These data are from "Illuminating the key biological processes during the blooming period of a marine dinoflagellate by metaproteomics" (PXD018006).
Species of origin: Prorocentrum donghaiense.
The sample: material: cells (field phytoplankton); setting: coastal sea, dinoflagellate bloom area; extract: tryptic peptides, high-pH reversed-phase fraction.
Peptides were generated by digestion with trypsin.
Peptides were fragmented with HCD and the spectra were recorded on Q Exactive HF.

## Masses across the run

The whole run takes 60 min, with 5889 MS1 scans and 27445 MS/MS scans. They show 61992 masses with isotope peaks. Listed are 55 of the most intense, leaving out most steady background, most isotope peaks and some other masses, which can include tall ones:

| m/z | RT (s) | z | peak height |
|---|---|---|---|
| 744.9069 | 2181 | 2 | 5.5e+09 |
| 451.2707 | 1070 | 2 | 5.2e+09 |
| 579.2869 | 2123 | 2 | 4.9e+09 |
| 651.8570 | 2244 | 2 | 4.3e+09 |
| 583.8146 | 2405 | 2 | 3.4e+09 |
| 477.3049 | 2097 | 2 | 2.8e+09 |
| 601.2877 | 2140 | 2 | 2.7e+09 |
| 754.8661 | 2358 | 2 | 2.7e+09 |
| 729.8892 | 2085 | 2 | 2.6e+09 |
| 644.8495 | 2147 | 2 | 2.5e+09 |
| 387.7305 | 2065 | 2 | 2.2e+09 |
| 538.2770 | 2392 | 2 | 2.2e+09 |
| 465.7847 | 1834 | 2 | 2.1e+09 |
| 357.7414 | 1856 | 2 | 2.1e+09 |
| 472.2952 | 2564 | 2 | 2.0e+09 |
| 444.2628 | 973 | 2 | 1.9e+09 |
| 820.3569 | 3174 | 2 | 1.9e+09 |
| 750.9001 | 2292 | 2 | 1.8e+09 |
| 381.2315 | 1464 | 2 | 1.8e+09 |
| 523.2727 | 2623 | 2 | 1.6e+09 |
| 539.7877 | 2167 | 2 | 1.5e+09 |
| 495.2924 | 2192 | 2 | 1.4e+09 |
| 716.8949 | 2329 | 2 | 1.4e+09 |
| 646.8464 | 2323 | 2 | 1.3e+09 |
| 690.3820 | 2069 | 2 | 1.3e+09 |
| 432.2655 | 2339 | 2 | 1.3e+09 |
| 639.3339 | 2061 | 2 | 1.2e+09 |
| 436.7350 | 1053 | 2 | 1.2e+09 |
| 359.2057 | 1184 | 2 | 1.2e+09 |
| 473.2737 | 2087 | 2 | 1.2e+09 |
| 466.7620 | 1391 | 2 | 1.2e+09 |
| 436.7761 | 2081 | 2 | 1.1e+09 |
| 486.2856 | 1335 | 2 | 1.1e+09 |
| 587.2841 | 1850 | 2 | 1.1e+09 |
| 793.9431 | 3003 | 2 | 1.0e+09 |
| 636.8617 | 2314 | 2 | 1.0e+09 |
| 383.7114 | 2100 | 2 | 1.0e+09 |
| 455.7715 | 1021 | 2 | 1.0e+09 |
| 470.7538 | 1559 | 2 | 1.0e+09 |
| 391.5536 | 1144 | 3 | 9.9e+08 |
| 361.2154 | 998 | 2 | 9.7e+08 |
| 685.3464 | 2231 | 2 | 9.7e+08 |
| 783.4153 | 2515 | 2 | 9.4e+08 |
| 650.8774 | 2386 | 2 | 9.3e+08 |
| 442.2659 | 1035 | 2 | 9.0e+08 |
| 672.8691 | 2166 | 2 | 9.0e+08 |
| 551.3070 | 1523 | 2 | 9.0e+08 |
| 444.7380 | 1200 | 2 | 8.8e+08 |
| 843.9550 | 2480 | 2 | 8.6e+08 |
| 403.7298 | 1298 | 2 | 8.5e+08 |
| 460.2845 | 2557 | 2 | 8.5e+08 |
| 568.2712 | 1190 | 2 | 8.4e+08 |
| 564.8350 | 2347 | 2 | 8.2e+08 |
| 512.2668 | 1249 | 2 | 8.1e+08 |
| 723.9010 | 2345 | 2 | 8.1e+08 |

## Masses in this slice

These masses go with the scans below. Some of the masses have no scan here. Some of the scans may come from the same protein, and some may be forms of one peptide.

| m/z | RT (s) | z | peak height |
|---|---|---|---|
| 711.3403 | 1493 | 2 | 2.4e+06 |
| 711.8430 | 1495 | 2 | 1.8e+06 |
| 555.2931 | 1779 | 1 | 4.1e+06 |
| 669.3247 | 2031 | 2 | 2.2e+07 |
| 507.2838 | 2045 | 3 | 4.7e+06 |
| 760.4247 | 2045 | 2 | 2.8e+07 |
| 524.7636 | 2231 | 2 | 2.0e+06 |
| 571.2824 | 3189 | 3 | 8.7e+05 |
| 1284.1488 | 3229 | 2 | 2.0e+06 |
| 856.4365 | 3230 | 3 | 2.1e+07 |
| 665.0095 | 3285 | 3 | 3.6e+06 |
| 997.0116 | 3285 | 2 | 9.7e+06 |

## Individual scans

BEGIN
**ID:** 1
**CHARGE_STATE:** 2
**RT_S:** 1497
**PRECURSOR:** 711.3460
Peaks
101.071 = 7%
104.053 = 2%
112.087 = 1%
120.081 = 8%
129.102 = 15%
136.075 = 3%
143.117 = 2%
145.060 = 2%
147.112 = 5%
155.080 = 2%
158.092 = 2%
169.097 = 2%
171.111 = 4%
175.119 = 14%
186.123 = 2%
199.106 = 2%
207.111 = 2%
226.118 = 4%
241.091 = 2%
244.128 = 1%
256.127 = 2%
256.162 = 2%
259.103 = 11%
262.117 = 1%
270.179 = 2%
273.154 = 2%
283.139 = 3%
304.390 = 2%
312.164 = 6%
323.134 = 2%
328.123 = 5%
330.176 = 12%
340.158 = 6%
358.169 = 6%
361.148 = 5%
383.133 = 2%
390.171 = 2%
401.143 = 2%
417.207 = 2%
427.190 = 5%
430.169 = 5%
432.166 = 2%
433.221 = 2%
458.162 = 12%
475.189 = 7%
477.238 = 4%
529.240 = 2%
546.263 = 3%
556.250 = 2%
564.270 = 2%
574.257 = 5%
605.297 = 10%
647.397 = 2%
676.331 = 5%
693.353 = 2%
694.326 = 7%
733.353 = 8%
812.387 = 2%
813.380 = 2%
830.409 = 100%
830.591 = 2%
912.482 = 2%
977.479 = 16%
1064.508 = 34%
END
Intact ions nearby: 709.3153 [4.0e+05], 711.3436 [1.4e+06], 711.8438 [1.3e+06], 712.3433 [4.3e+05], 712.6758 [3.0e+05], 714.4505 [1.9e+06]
Candidates:
1. GSGGVSFPGAGAGSASR	90%
Source protein: PPM-type phosphatase domain-containing protein (PCOR1329_LOCUS61750, A0ABN9VXA7, Prorocentrum cordatum)
Annotation: 175.119: y1, 477.238: y5, 605.297: y7, 676.331: y8, 733.353: y9, 830.409: y10, 977.479: y11, 1064.508: y12, 145.060: b2, 259.103: b4, 358.169: b5, 158.092: y1-NH3, 812.387: y10-H2O, 813.380: y10-NH3, 241.091: b4-H2O, 340.158: b5-H2O, 427.190: b6-H2O, 574.257: b7-H2O, 330.176: a5, 155.080: internal-PG, 226.118: internal-PGA, 244.128: internal-GVS, 283.139: internal-PGAG, 112.087: Imm-R-NH3, 120.081: Imm-F

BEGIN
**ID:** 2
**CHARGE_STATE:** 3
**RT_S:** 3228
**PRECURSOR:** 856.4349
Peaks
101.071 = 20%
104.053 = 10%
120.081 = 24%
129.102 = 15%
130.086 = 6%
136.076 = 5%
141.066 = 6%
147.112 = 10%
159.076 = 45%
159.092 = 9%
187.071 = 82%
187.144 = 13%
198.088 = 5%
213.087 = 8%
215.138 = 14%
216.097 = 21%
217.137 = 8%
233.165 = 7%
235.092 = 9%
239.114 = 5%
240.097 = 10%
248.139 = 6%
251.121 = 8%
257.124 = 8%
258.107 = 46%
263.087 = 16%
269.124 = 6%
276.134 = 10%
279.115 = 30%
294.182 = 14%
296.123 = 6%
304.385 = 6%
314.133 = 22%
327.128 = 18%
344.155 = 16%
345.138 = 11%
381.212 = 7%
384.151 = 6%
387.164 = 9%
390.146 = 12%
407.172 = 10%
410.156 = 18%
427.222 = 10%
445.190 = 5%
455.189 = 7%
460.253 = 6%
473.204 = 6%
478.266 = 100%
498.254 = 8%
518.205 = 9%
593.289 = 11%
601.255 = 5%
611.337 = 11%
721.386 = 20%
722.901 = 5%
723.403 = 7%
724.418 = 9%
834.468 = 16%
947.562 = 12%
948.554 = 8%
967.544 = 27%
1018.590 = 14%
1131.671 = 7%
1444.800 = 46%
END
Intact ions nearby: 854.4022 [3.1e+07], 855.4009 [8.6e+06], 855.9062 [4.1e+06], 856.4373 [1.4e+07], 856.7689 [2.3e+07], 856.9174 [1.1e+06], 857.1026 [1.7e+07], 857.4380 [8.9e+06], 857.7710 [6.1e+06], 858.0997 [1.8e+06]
Candidates:
1. DAASQQFMMLPTDIALLKDPSFK	99%
Source protein: Cytochrome c peroxidase, mitochondrial (PCOR1329_LOCUS4487, A0ABN9PN84, Prorocentrum cordatum)
Annotation: 147.112: y1, 294.182: y2, 381.212: y3, 478.266: y4, 593.289: y5, 721.386: y6, 834.468: y7, 947.562: y8, 1018.590: y9, 1131.671: y10, 1444.800: y13, 722.901: y13²⁺, 187.071: b2, 258.107: b3, 345.138: b4, 473.204: b5, 601.255: b6, 129.102: y1-H2O, 130.086: y1-NH3, 460.253: y4-H2O, 240.097: b3-H2O, 327.128: b4-H2O, 455.189: b5-H2O, 159.076: a2, 198.088: internal-SQ-H2O, 213.087: internal-DP, 216.097: internal-SQ, 235.092: internal-MM-CO, 248.139: internal-QF-CO, 251.121: internal-FM-CO, 257.124: internal-QQ, 263.087: internal-MM, 276.134: internal-QF, 279.115: internal-FM, 296.123: internal-PTD-H2O, 314.133: internal-PTD, 344.155: internal-SQQ, 407.172: internal-QFM, 410.156: internal-FMM, 498.254: internal-PTDIA, 611.337: internal-PTDIAL, 101.071: Imm-Q, 104.053: Imm-M, 120.081: Imm-F, 723.403: y13²⁺ isotope

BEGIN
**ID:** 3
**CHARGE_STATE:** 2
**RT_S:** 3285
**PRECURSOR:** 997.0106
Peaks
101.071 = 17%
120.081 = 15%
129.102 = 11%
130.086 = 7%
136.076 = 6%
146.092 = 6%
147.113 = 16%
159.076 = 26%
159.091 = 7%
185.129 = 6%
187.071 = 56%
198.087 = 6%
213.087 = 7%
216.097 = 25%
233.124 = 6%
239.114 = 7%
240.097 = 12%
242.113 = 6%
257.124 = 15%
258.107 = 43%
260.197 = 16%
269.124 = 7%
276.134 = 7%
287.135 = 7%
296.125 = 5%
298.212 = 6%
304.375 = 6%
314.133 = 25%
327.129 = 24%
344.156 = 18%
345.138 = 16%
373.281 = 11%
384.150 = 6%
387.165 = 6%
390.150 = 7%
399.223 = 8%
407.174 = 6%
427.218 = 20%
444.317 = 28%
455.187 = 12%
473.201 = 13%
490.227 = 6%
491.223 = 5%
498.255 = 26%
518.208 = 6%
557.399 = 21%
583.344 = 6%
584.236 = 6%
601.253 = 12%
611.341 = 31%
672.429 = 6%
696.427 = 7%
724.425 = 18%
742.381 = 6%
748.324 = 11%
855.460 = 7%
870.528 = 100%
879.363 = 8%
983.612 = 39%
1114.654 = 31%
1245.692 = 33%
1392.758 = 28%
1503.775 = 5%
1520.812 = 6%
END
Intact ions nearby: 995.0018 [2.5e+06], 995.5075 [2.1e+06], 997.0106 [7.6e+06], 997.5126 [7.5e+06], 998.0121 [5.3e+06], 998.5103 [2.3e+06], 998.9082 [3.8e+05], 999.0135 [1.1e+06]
Compared with scan 2, the neutral mass is about 574.28 Da lighter. The peaks in common include that scan's b2, b3, b4, b5, b6 and y1. Moved by the same mass: scan 2's y7 to 260.197 (y2 here), y8 to 373.281 (y3 here), y9 to 444.317 (y4 here), y10 to 557.399 (y5 here), y13 to 870.528 (y8 here).
Candidates:
1. DAASQQFMMLPTDIALLK	99%
Source protein: Cytochrome c peroxidase, mitochondrial (PCOR1329_LOCUS4487, A0ABN9PN84, Prorocentrum cordatum)
Annotation: 147.113: y1, 260.197: y2, 373.281: y3, 444.317: y4, 557.399: y5, 672.429: y6, 870.528: y8, 983.612: y9, 1114.654: y10, 1245.692: y11, 1392.758: y12, 1520.812: y13, 187.071: b2, 258.107: b3, 345.138: b4, 473.201: b5, 601.253: b6, 748.324: b7, 879.363: b8, 129.102: y1-H2O, 130.086: y1-NH3, 1503.775: y13-NH3, 240.097: b3-H2O, 327.129: b4-H2O, 455.187: b5-H2O, 584.236: b6-NH3, 159.076: a2, 185.129: internal-IA, 198.087: internal-SQ-H2O, 216.097: internal-SQ, 257.124: internal-QQ, 269.124: internal-ASQ-H2O, 276.134: internal-QF, 287.135: internal-ASQ, 296.125: internal-PTD-H2O, 298.212: internal-IAL, 314.133: internal-PTD, 344.156: internal-SQQ, 407.174: internal-QFM, 427.218: internal-LPTD, 491.223: internal-SQQF, 498.255: internal-PTDIA, 611.341: internal-PTDIAL, 101.071: Imm-Q, 120.081: Imm-F

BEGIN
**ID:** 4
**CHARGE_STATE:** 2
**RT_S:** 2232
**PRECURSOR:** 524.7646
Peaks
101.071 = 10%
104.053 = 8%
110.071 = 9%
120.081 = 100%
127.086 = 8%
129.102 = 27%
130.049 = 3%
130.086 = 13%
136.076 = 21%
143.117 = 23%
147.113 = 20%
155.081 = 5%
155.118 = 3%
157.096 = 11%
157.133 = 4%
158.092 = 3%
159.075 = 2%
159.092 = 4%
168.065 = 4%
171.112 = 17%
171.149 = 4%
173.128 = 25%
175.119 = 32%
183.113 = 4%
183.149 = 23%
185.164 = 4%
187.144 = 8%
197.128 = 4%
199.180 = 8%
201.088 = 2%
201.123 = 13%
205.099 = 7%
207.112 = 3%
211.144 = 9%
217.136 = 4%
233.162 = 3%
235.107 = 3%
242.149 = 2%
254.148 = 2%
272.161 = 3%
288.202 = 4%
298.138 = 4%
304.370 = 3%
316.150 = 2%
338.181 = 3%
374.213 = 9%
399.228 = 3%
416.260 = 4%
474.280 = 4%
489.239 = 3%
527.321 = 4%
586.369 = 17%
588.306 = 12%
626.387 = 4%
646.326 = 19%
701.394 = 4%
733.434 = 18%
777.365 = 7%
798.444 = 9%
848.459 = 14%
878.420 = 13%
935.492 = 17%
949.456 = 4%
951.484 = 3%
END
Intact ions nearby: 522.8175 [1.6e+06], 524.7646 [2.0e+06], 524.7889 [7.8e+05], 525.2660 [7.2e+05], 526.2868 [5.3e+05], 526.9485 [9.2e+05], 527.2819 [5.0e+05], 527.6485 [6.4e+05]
Candidates:
1. VATMGDWLR	99%
Source protein: RCC1-like domain-containing protein (PCOR1329_LOCUS25846, A0ABN9S255, Prorocentrum cordatum)
Annotation: 175.119: y1, 288.202: y2, 474.280: y3, 646.326: y5, 777.365: y6, 878.420: y7, 949.456: y8, 171.112: b2, 272.161: b3, 158.092: y1-NH3, 254.148: b3-H2O, 143.117: a2, 104.053: Imm-M, 159.092: Imm-W

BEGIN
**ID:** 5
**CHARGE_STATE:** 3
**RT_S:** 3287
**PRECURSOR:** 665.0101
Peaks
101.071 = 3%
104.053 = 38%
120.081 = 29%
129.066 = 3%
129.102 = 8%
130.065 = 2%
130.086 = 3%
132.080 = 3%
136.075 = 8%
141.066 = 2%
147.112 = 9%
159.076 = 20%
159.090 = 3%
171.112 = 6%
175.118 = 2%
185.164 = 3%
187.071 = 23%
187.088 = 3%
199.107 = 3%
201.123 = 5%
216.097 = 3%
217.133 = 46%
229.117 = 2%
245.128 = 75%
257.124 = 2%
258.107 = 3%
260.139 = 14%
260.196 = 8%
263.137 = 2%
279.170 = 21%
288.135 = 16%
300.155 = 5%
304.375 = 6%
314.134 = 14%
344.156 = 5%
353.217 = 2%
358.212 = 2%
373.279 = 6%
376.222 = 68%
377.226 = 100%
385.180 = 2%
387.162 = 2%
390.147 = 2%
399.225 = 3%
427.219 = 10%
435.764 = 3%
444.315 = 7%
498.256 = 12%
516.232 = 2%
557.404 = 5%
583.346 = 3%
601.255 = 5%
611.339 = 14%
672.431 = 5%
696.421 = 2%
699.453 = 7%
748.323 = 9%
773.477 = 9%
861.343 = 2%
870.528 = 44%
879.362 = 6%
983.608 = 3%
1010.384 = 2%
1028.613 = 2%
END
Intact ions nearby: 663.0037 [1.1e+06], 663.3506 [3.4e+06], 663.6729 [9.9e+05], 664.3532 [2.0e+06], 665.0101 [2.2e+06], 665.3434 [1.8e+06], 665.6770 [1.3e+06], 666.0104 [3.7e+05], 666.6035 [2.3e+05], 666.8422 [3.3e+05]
Same neutral mass as scan 3, in a different charge state and at about the same time. Recurring here: that scan's y1, y2, y3, y4, y5, y6, y8 and y9.
Candidates:
1. DAASQQFMMLPTDIALLK	99%
Source protein: Cytochrome c peroxidase, mitochondrial (PCOR1329_LOCUS4487, A0ABN9PN84, Prorocentrum cordatum)
Annotation: 147.112: y1, 260.196: y2, 373.279: y3, 444.315: y4, 557.404: y5, 672.431: y6, 773.477: y7, 870.528: y8, 435.764: y8²⁺, 983.608: y9, 187.071: b2, 258.107: b3, 601.255: b6, 748.323: b7, 879.362: b8, 129.102: y1-H2O, 130.086: y1-NH3, 159.076: a2, 300.155: internal-DIA, 314.134: internal-PTD, 344.156: internal-SQQ, 427.219: internal-LPTD, 498.256: internal-PTDIA, 611.339: internal-PTDIAL, 101.071: Imm-Q, 104.053: Imm-M, 120.081: Imm-F

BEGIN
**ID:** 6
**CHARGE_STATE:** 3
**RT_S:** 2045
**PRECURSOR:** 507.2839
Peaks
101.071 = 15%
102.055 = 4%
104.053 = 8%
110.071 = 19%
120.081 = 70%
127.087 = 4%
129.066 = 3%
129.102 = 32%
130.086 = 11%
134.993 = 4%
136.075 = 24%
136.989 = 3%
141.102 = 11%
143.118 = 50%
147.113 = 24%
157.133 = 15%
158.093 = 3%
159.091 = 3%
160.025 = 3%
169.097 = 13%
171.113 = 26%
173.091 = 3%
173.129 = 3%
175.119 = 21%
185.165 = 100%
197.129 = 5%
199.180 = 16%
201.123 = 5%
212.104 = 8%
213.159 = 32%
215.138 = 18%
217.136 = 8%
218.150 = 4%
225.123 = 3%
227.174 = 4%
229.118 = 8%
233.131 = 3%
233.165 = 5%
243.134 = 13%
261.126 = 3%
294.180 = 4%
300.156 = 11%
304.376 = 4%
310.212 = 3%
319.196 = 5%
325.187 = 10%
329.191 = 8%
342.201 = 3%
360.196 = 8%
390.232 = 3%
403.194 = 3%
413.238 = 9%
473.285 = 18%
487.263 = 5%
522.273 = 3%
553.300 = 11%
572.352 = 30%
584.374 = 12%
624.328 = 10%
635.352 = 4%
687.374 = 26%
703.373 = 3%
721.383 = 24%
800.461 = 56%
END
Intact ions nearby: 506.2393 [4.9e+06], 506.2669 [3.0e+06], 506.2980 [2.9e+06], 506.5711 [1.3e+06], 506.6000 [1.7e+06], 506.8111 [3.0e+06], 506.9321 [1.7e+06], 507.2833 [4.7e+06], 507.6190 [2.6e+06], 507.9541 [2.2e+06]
Candidates:
1. AVELITATPAYATAK	99%
Source protein: Uncharacterized protein (PCOR1329_LOCUS48630, A0ABN9UJZ3, Prorocentrum cordatum)
Annotation: 147.113: y1, 218.150: y2, 319.196: y3, 390.232: y4, 553.300: y5, 624.328: y6, 721.383: y7, 171.113: b2, 300.156: b3, 413.238: b4, 129.102: y1-H2O, 130.086: y1-NH3, 201.123: y2-NH3, 703.373: y7-H2O, 143.118: a2, 342.201: internal-VEL, 403.194: internal-PAYA, 102.055: Imm-E, 136.075: Imm-Y

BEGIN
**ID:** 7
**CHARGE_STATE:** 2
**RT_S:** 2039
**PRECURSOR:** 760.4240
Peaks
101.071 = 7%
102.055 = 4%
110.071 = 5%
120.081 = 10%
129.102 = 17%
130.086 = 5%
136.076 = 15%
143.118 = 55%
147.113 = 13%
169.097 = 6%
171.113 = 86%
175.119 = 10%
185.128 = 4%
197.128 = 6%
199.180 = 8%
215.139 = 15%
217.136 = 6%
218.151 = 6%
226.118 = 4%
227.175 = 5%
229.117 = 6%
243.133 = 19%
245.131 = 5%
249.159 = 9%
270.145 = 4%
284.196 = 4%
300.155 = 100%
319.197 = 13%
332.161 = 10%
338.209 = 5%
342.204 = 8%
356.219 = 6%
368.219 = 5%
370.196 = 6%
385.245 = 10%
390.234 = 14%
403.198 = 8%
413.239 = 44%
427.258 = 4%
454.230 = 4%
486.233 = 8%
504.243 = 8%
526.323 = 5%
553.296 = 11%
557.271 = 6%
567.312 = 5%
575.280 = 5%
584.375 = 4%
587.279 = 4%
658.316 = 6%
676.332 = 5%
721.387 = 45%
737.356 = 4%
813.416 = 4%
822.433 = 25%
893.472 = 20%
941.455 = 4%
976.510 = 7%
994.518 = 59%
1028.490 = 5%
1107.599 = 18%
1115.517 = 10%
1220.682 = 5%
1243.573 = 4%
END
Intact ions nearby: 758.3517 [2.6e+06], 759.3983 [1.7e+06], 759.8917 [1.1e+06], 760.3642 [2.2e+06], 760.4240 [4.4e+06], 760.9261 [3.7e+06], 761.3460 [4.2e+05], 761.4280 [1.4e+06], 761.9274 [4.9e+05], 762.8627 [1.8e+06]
The same neutral mass as scan 6, in a different charge state and at about the same time. The peaks in common include scan 6's b3, b4, y1, y2, y3, y4, y5 and y7.
Candidates:
1. AVELITATPAYATAK	99%
Source protein: Uncharacterized protein (PCOR1329_LOCUS48630, A0ABN9UJZ3, Prorocentrum cordatum)
Annotation: 147.113: y1, 218.151: y2, 319.197: y3, 390.234: y4, 553.296: y5, 721.387: y7, 822.433: y8, 893.472: y9, 994.518: y10, 1107.599: y11, 1220.682: y12, 171.113: b2, 300.155: b3, 413.239: b4, 526.323: b5, 129.102: y1-H2O, 130.086: y1-NH3, 976.510: y10-H2O, 143.118: a2, 385.245: a4, 169.097: internal-PA, 197.128: internal-IT-H2O, 199.180: internal-LI-CO, 215.139: internal-IT, 227.175: internal-LI, 229.117: internal-VE, 243.133: internal-EL, 270.145: internal-ATP, 332.161: internal-PAY, 338.209: internal-ELI-H2O, 342.204: internal-VEL, 356.219: internal-ELI, 403.198: internal-PAYA, 504.243: internal-PAYAT, 575.280: internal-PAYATA, 102.055: Imm-E, 136.076: Imm-Y

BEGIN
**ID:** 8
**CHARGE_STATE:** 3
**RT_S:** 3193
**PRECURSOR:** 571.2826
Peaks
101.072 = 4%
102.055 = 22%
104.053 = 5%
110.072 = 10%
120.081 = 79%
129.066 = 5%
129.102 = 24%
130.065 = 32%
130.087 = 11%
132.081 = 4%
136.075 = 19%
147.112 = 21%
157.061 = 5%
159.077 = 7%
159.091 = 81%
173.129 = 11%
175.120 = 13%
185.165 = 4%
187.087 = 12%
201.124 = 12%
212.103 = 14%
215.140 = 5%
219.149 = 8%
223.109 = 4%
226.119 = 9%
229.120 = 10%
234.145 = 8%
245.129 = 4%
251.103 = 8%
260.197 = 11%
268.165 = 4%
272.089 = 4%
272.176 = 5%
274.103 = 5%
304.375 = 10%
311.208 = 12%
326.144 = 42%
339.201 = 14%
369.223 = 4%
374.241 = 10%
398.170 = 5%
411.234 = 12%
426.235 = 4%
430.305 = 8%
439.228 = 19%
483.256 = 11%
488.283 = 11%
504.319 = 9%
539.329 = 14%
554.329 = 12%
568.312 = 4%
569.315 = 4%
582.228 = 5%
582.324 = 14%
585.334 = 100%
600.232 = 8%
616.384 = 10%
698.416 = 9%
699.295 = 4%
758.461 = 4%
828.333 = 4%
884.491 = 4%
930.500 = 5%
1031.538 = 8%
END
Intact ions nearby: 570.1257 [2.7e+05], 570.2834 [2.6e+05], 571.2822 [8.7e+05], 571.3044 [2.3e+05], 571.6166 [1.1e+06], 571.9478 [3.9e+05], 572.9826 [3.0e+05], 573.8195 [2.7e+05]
Candidates:
1. N[Deamidated]SSYFVEWIPNNIK	95%
Source protein: Tubulin alpha chain (PCOR1329_LOCUS12374, A0ABN9QL57, Prorocentrum cordatum)
Annotation: 147.112: y1, 260.197: y2, 374.241: y3, 488.283: y4, 585.334: y5, 698.416: y6, 884.491: y7, 600.232: b5, 699.295: b6, 828.333: b7, 129.102: y1-H2O, 130.087: y1-NH3, 568.312: y5-NH3, 272.089: b3-H2O, 582.228: b5-H2O, 212.103: internal-PN, 223.109: internal-SY-CO, 251.103: internal-SY, 326.144: internal-PNN, 398.170: internal-SYF, 439.228: internal-IPNN, 102.055: Imm-E, 120.081: Imm-F, 136.075: Imm-Y, 159.091: Imm-W

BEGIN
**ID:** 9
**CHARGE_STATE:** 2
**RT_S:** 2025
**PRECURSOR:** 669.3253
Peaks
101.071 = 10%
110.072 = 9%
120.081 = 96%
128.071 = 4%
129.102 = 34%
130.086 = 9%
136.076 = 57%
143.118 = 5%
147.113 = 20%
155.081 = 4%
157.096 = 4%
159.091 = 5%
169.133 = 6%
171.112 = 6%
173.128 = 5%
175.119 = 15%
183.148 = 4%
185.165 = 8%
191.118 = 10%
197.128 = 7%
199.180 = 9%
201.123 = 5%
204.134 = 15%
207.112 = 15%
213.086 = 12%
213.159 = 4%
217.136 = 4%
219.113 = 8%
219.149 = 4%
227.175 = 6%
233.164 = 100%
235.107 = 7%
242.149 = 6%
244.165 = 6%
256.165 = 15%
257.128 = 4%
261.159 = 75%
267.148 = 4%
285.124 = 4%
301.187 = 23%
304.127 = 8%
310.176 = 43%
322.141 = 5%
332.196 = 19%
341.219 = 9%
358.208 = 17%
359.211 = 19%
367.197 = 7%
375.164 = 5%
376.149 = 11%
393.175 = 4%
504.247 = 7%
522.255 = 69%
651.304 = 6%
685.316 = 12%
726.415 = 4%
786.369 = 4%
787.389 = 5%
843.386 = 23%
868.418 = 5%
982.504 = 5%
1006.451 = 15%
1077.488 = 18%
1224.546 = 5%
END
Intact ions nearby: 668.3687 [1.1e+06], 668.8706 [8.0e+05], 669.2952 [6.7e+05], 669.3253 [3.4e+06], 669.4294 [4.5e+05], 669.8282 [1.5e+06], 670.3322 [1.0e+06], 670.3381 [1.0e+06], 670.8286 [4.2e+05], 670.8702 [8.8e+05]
Candidates:
1. IFAYGTYPDYK	99%
Source protein: PCI domain-containing protein (PCOR1329_LOCUS37742, A0ABN9TCC5, Prorocentrum cordatum)
Annotation: 147.113: y1, 310.176: y2, 522.255: y4, 685.316: y5, 786.369: y6, 843.386: y7, 1006.451: y8, 1077.488: y9, 1224.546: y10, 261.159: b2, 332.196: b3, 129.102: y1-H2O, 130.086: y1-NH3, 504.247: y4-H2O, 233.164: a2, 191.118: internal-FA-CO, 207.112: internal-AY-CO, 213.086: internal-PD, 219.113: internal-FA, 235.107: internal-AY, 304.127: internal-YGT-H2O, 322.141: internal-YGT, 376.149: internal-YPD, 393.175: internal-AYGT, 120.081: Imm-F, 136.076: Imm-Y

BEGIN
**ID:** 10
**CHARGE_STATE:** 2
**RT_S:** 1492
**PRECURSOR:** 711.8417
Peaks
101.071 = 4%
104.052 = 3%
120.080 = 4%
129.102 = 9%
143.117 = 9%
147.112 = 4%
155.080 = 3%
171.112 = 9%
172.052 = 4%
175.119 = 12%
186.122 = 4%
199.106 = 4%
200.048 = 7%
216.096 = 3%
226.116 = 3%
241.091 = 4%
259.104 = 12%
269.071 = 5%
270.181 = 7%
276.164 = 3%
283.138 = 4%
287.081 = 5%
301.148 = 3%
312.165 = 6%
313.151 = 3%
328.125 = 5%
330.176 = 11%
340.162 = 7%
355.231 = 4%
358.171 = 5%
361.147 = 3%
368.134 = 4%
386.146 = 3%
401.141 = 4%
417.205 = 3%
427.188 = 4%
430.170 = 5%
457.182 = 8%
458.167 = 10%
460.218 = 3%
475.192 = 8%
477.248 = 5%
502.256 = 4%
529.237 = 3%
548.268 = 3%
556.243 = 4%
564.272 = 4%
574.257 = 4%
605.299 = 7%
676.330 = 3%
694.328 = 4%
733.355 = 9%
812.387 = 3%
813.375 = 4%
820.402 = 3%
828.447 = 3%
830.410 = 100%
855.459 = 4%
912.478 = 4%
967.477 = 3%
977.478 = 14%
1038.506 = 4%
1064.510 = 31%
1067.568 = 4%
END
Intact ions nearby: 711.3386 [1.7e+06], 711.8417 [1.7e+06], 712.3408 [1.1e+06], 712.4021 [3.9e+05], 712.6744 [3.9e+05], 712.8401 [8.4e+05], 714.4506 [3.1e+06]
Candidates:
1. GSGGVSFPGAGAGSASR picked at isotope +1	99%
Source protein: PPM-type phosphatase domain-containing protein (PCOR1329_LOCUS61750, A0ABN9VXA7, Prorocentrum cordatum)
Annotation: 175.119: y1, 605.299: y7, 676.330: y8, 733.355: y9, 830.410: y10, 977.478: y11, 1064.510: y12, 259.104: b4, 358.171: b5, 460.218: y5-NH3, 241.091: b4-H2O, 340.162: b5-H2O, 427.188: b6-H2O, 574.257: b7-H2O, 330.176: a5, 155.080: internal-PG, 216.096: internal-AGS, 226.116: internal-PGA, 283.138: internal-PGAG, 301.148: internal-SGGV, 120.080: Imm-F

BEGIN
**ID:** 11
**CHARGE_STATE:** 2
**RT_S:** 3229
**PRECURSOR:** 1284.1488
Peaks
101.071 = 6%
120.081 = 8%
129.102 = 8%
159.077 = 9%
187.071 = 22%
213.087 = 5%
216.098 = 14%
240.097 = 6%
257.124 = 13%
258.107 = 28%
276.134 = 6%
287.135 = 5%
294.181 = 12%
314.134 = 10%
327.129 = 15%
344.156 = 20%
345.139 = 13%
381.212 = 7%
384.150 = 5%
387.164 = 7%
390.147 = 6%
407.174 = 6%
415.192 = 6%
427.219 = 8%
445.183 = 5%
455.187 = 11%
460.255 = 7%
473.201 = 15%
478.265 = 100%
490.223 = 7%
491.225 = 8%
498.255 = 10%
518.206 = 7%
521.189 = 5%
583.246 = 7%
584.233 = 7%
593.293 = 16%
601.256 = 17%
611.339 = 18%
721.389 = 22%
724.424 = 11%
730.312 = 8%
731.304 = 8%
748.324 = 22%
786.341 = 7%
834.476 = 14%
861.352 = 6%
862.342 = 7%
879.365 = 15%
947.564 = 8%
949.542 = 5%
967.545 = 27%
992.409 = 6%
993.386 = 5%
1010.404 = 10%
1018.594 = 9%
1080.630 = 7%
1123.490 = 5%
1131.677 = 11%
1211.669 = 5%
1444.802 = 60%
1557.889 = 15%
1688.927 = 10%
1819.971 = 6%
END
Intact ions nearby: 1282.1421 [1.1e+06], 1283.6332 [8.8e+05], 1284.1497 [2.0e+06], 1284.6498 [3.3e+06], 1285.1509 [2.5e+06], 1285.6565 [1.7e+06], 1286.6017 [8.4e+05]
Same neutral mass as scan 2, at another charge and at about the same time. Shared peaks include that scan's y3, y4, y5, y6, y7, y9, y10 and y13.
Candidates:
1. DAASQQFMMLPTDIALLKDPSFK	99%
Source protein: Cytochrome c peroxidase, mitochondrial (PCOR1329_LOCUS4487, A0ABN9PN84, Prorocentrum cordatum)
Annotation: 294.181: y2, 381.212: y3, 478.265: y4, 593.293: y5, 721.389: y6, 834.476: y7, 1018.594: y9, 1131.677: y10, 1444.802: y13, 1557.889: y14, 1688.927: y15, 1819.971: y16, 187.071: b2, 258.107: b3, 345.139: b4, 473.201: b5, 601.256: b6, 748.324: b7, 879.365: b8, 1010.404: b9, 1123.490: b10, 129.102: y1-H2O, 460.255: y4-H2O, 240.097: b3-H2O, 327.129: b4-H2O, 455.187: b5-H2O, 583.246: b6-H2O, 584.233: b6-NH3, 730.312: b7-H2O, 731.304: b7-NH3, 861.352: b8-H2O, 862.342: b8-NH3, 993.386: b9-NH3, 159.077: a2, 213.087: internal-DP, 216.098: internal-SQ, 257.124: internal-QQ, 276.134: internal-QF, 287.135: internal-ASQ, 314.134: internal-PTD, 344.156: internal-SQQ, 407.174: internal-QFM, 415.192: internal-ASQQ, 427.219: internal-LPTD, 491.225: internal-SQQF, 498.255: internal-PTDIA, 611.339: internal-PTDIAL, 101.071: Imm-Q, 120.081: Imm-F

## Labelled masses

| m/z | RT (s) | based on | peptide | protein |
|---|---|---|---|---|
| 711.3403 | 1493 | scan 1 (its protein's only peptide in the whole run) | GSGGVSFPGAGAGSASR | PPM-type phosphatase domain-containing protein (A0ABN9VXA7) (rests on one peptide) |
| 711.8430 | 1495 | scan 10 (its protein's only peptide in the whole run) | GSGGVSFPGAGAGSASR picked at isotope +1 | PPM-type phosphatase domain-containing protein (A0ABN9VXA7) (rests on one peptide) |
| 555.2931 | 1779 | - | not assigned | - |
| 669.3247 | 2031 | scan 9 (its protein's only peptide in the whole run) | IFAYGTYPDYK | PCI domain-containing protein (A0ABN9TCC5) (rests on one peptide) |
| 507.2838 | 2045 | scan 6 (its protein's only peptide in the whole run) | AVELITATPAYATAK | Uncharacterized protein (A0ABN9UJZ3) (rests on one peptide) |
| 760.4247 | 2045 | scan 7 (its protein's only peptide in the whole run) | AVELITATPAYATAK | Uncharacterized protein (A0ABN9UJZ3) (rests on one peptide) |
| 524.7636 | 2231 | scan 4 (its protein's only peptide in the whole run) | VATMGDWLR | RCC1-like domain-containing protein (A0ABN9S255) (rests on one peptide) |
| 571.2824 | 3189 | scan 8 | N[Deamidated]SSYFVEWIPNNIK | Tubulin alpha chain (A0ABN9QL57) |
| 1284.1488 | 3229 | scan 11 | DAASQQFMMLPTDIALLKDPSFK | Cytochrome c peroxidase, mitochondrial (A0ABN9PN84) |
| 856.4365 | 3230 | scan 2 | DAASQQFMMLPTDIALLKDPSFK | Cytochrome c peroxidase, mitochondrial (A0ABN9PN84) |
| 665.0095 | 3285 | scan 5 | DAASQQFMMLPTDIALLK | Cytochrome c peroxidase, mitochondrial (A0ABN9PN84) |
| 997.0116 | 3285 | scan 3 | DAASQQFMMLPTDIALLK | Cytochrome c peroxidase, mitochondrial (A0ABN9PN84) |

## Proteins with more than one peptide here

- Scans 2, 3, 5 and 11: 2 peptides of Cytochrome c peroxidase, mitochondrial (PCOR1329_LOCUS4487, A0ABN9PN84, Prorocentrum cordatum). These scans cover residues 68-90 of its 126 residues.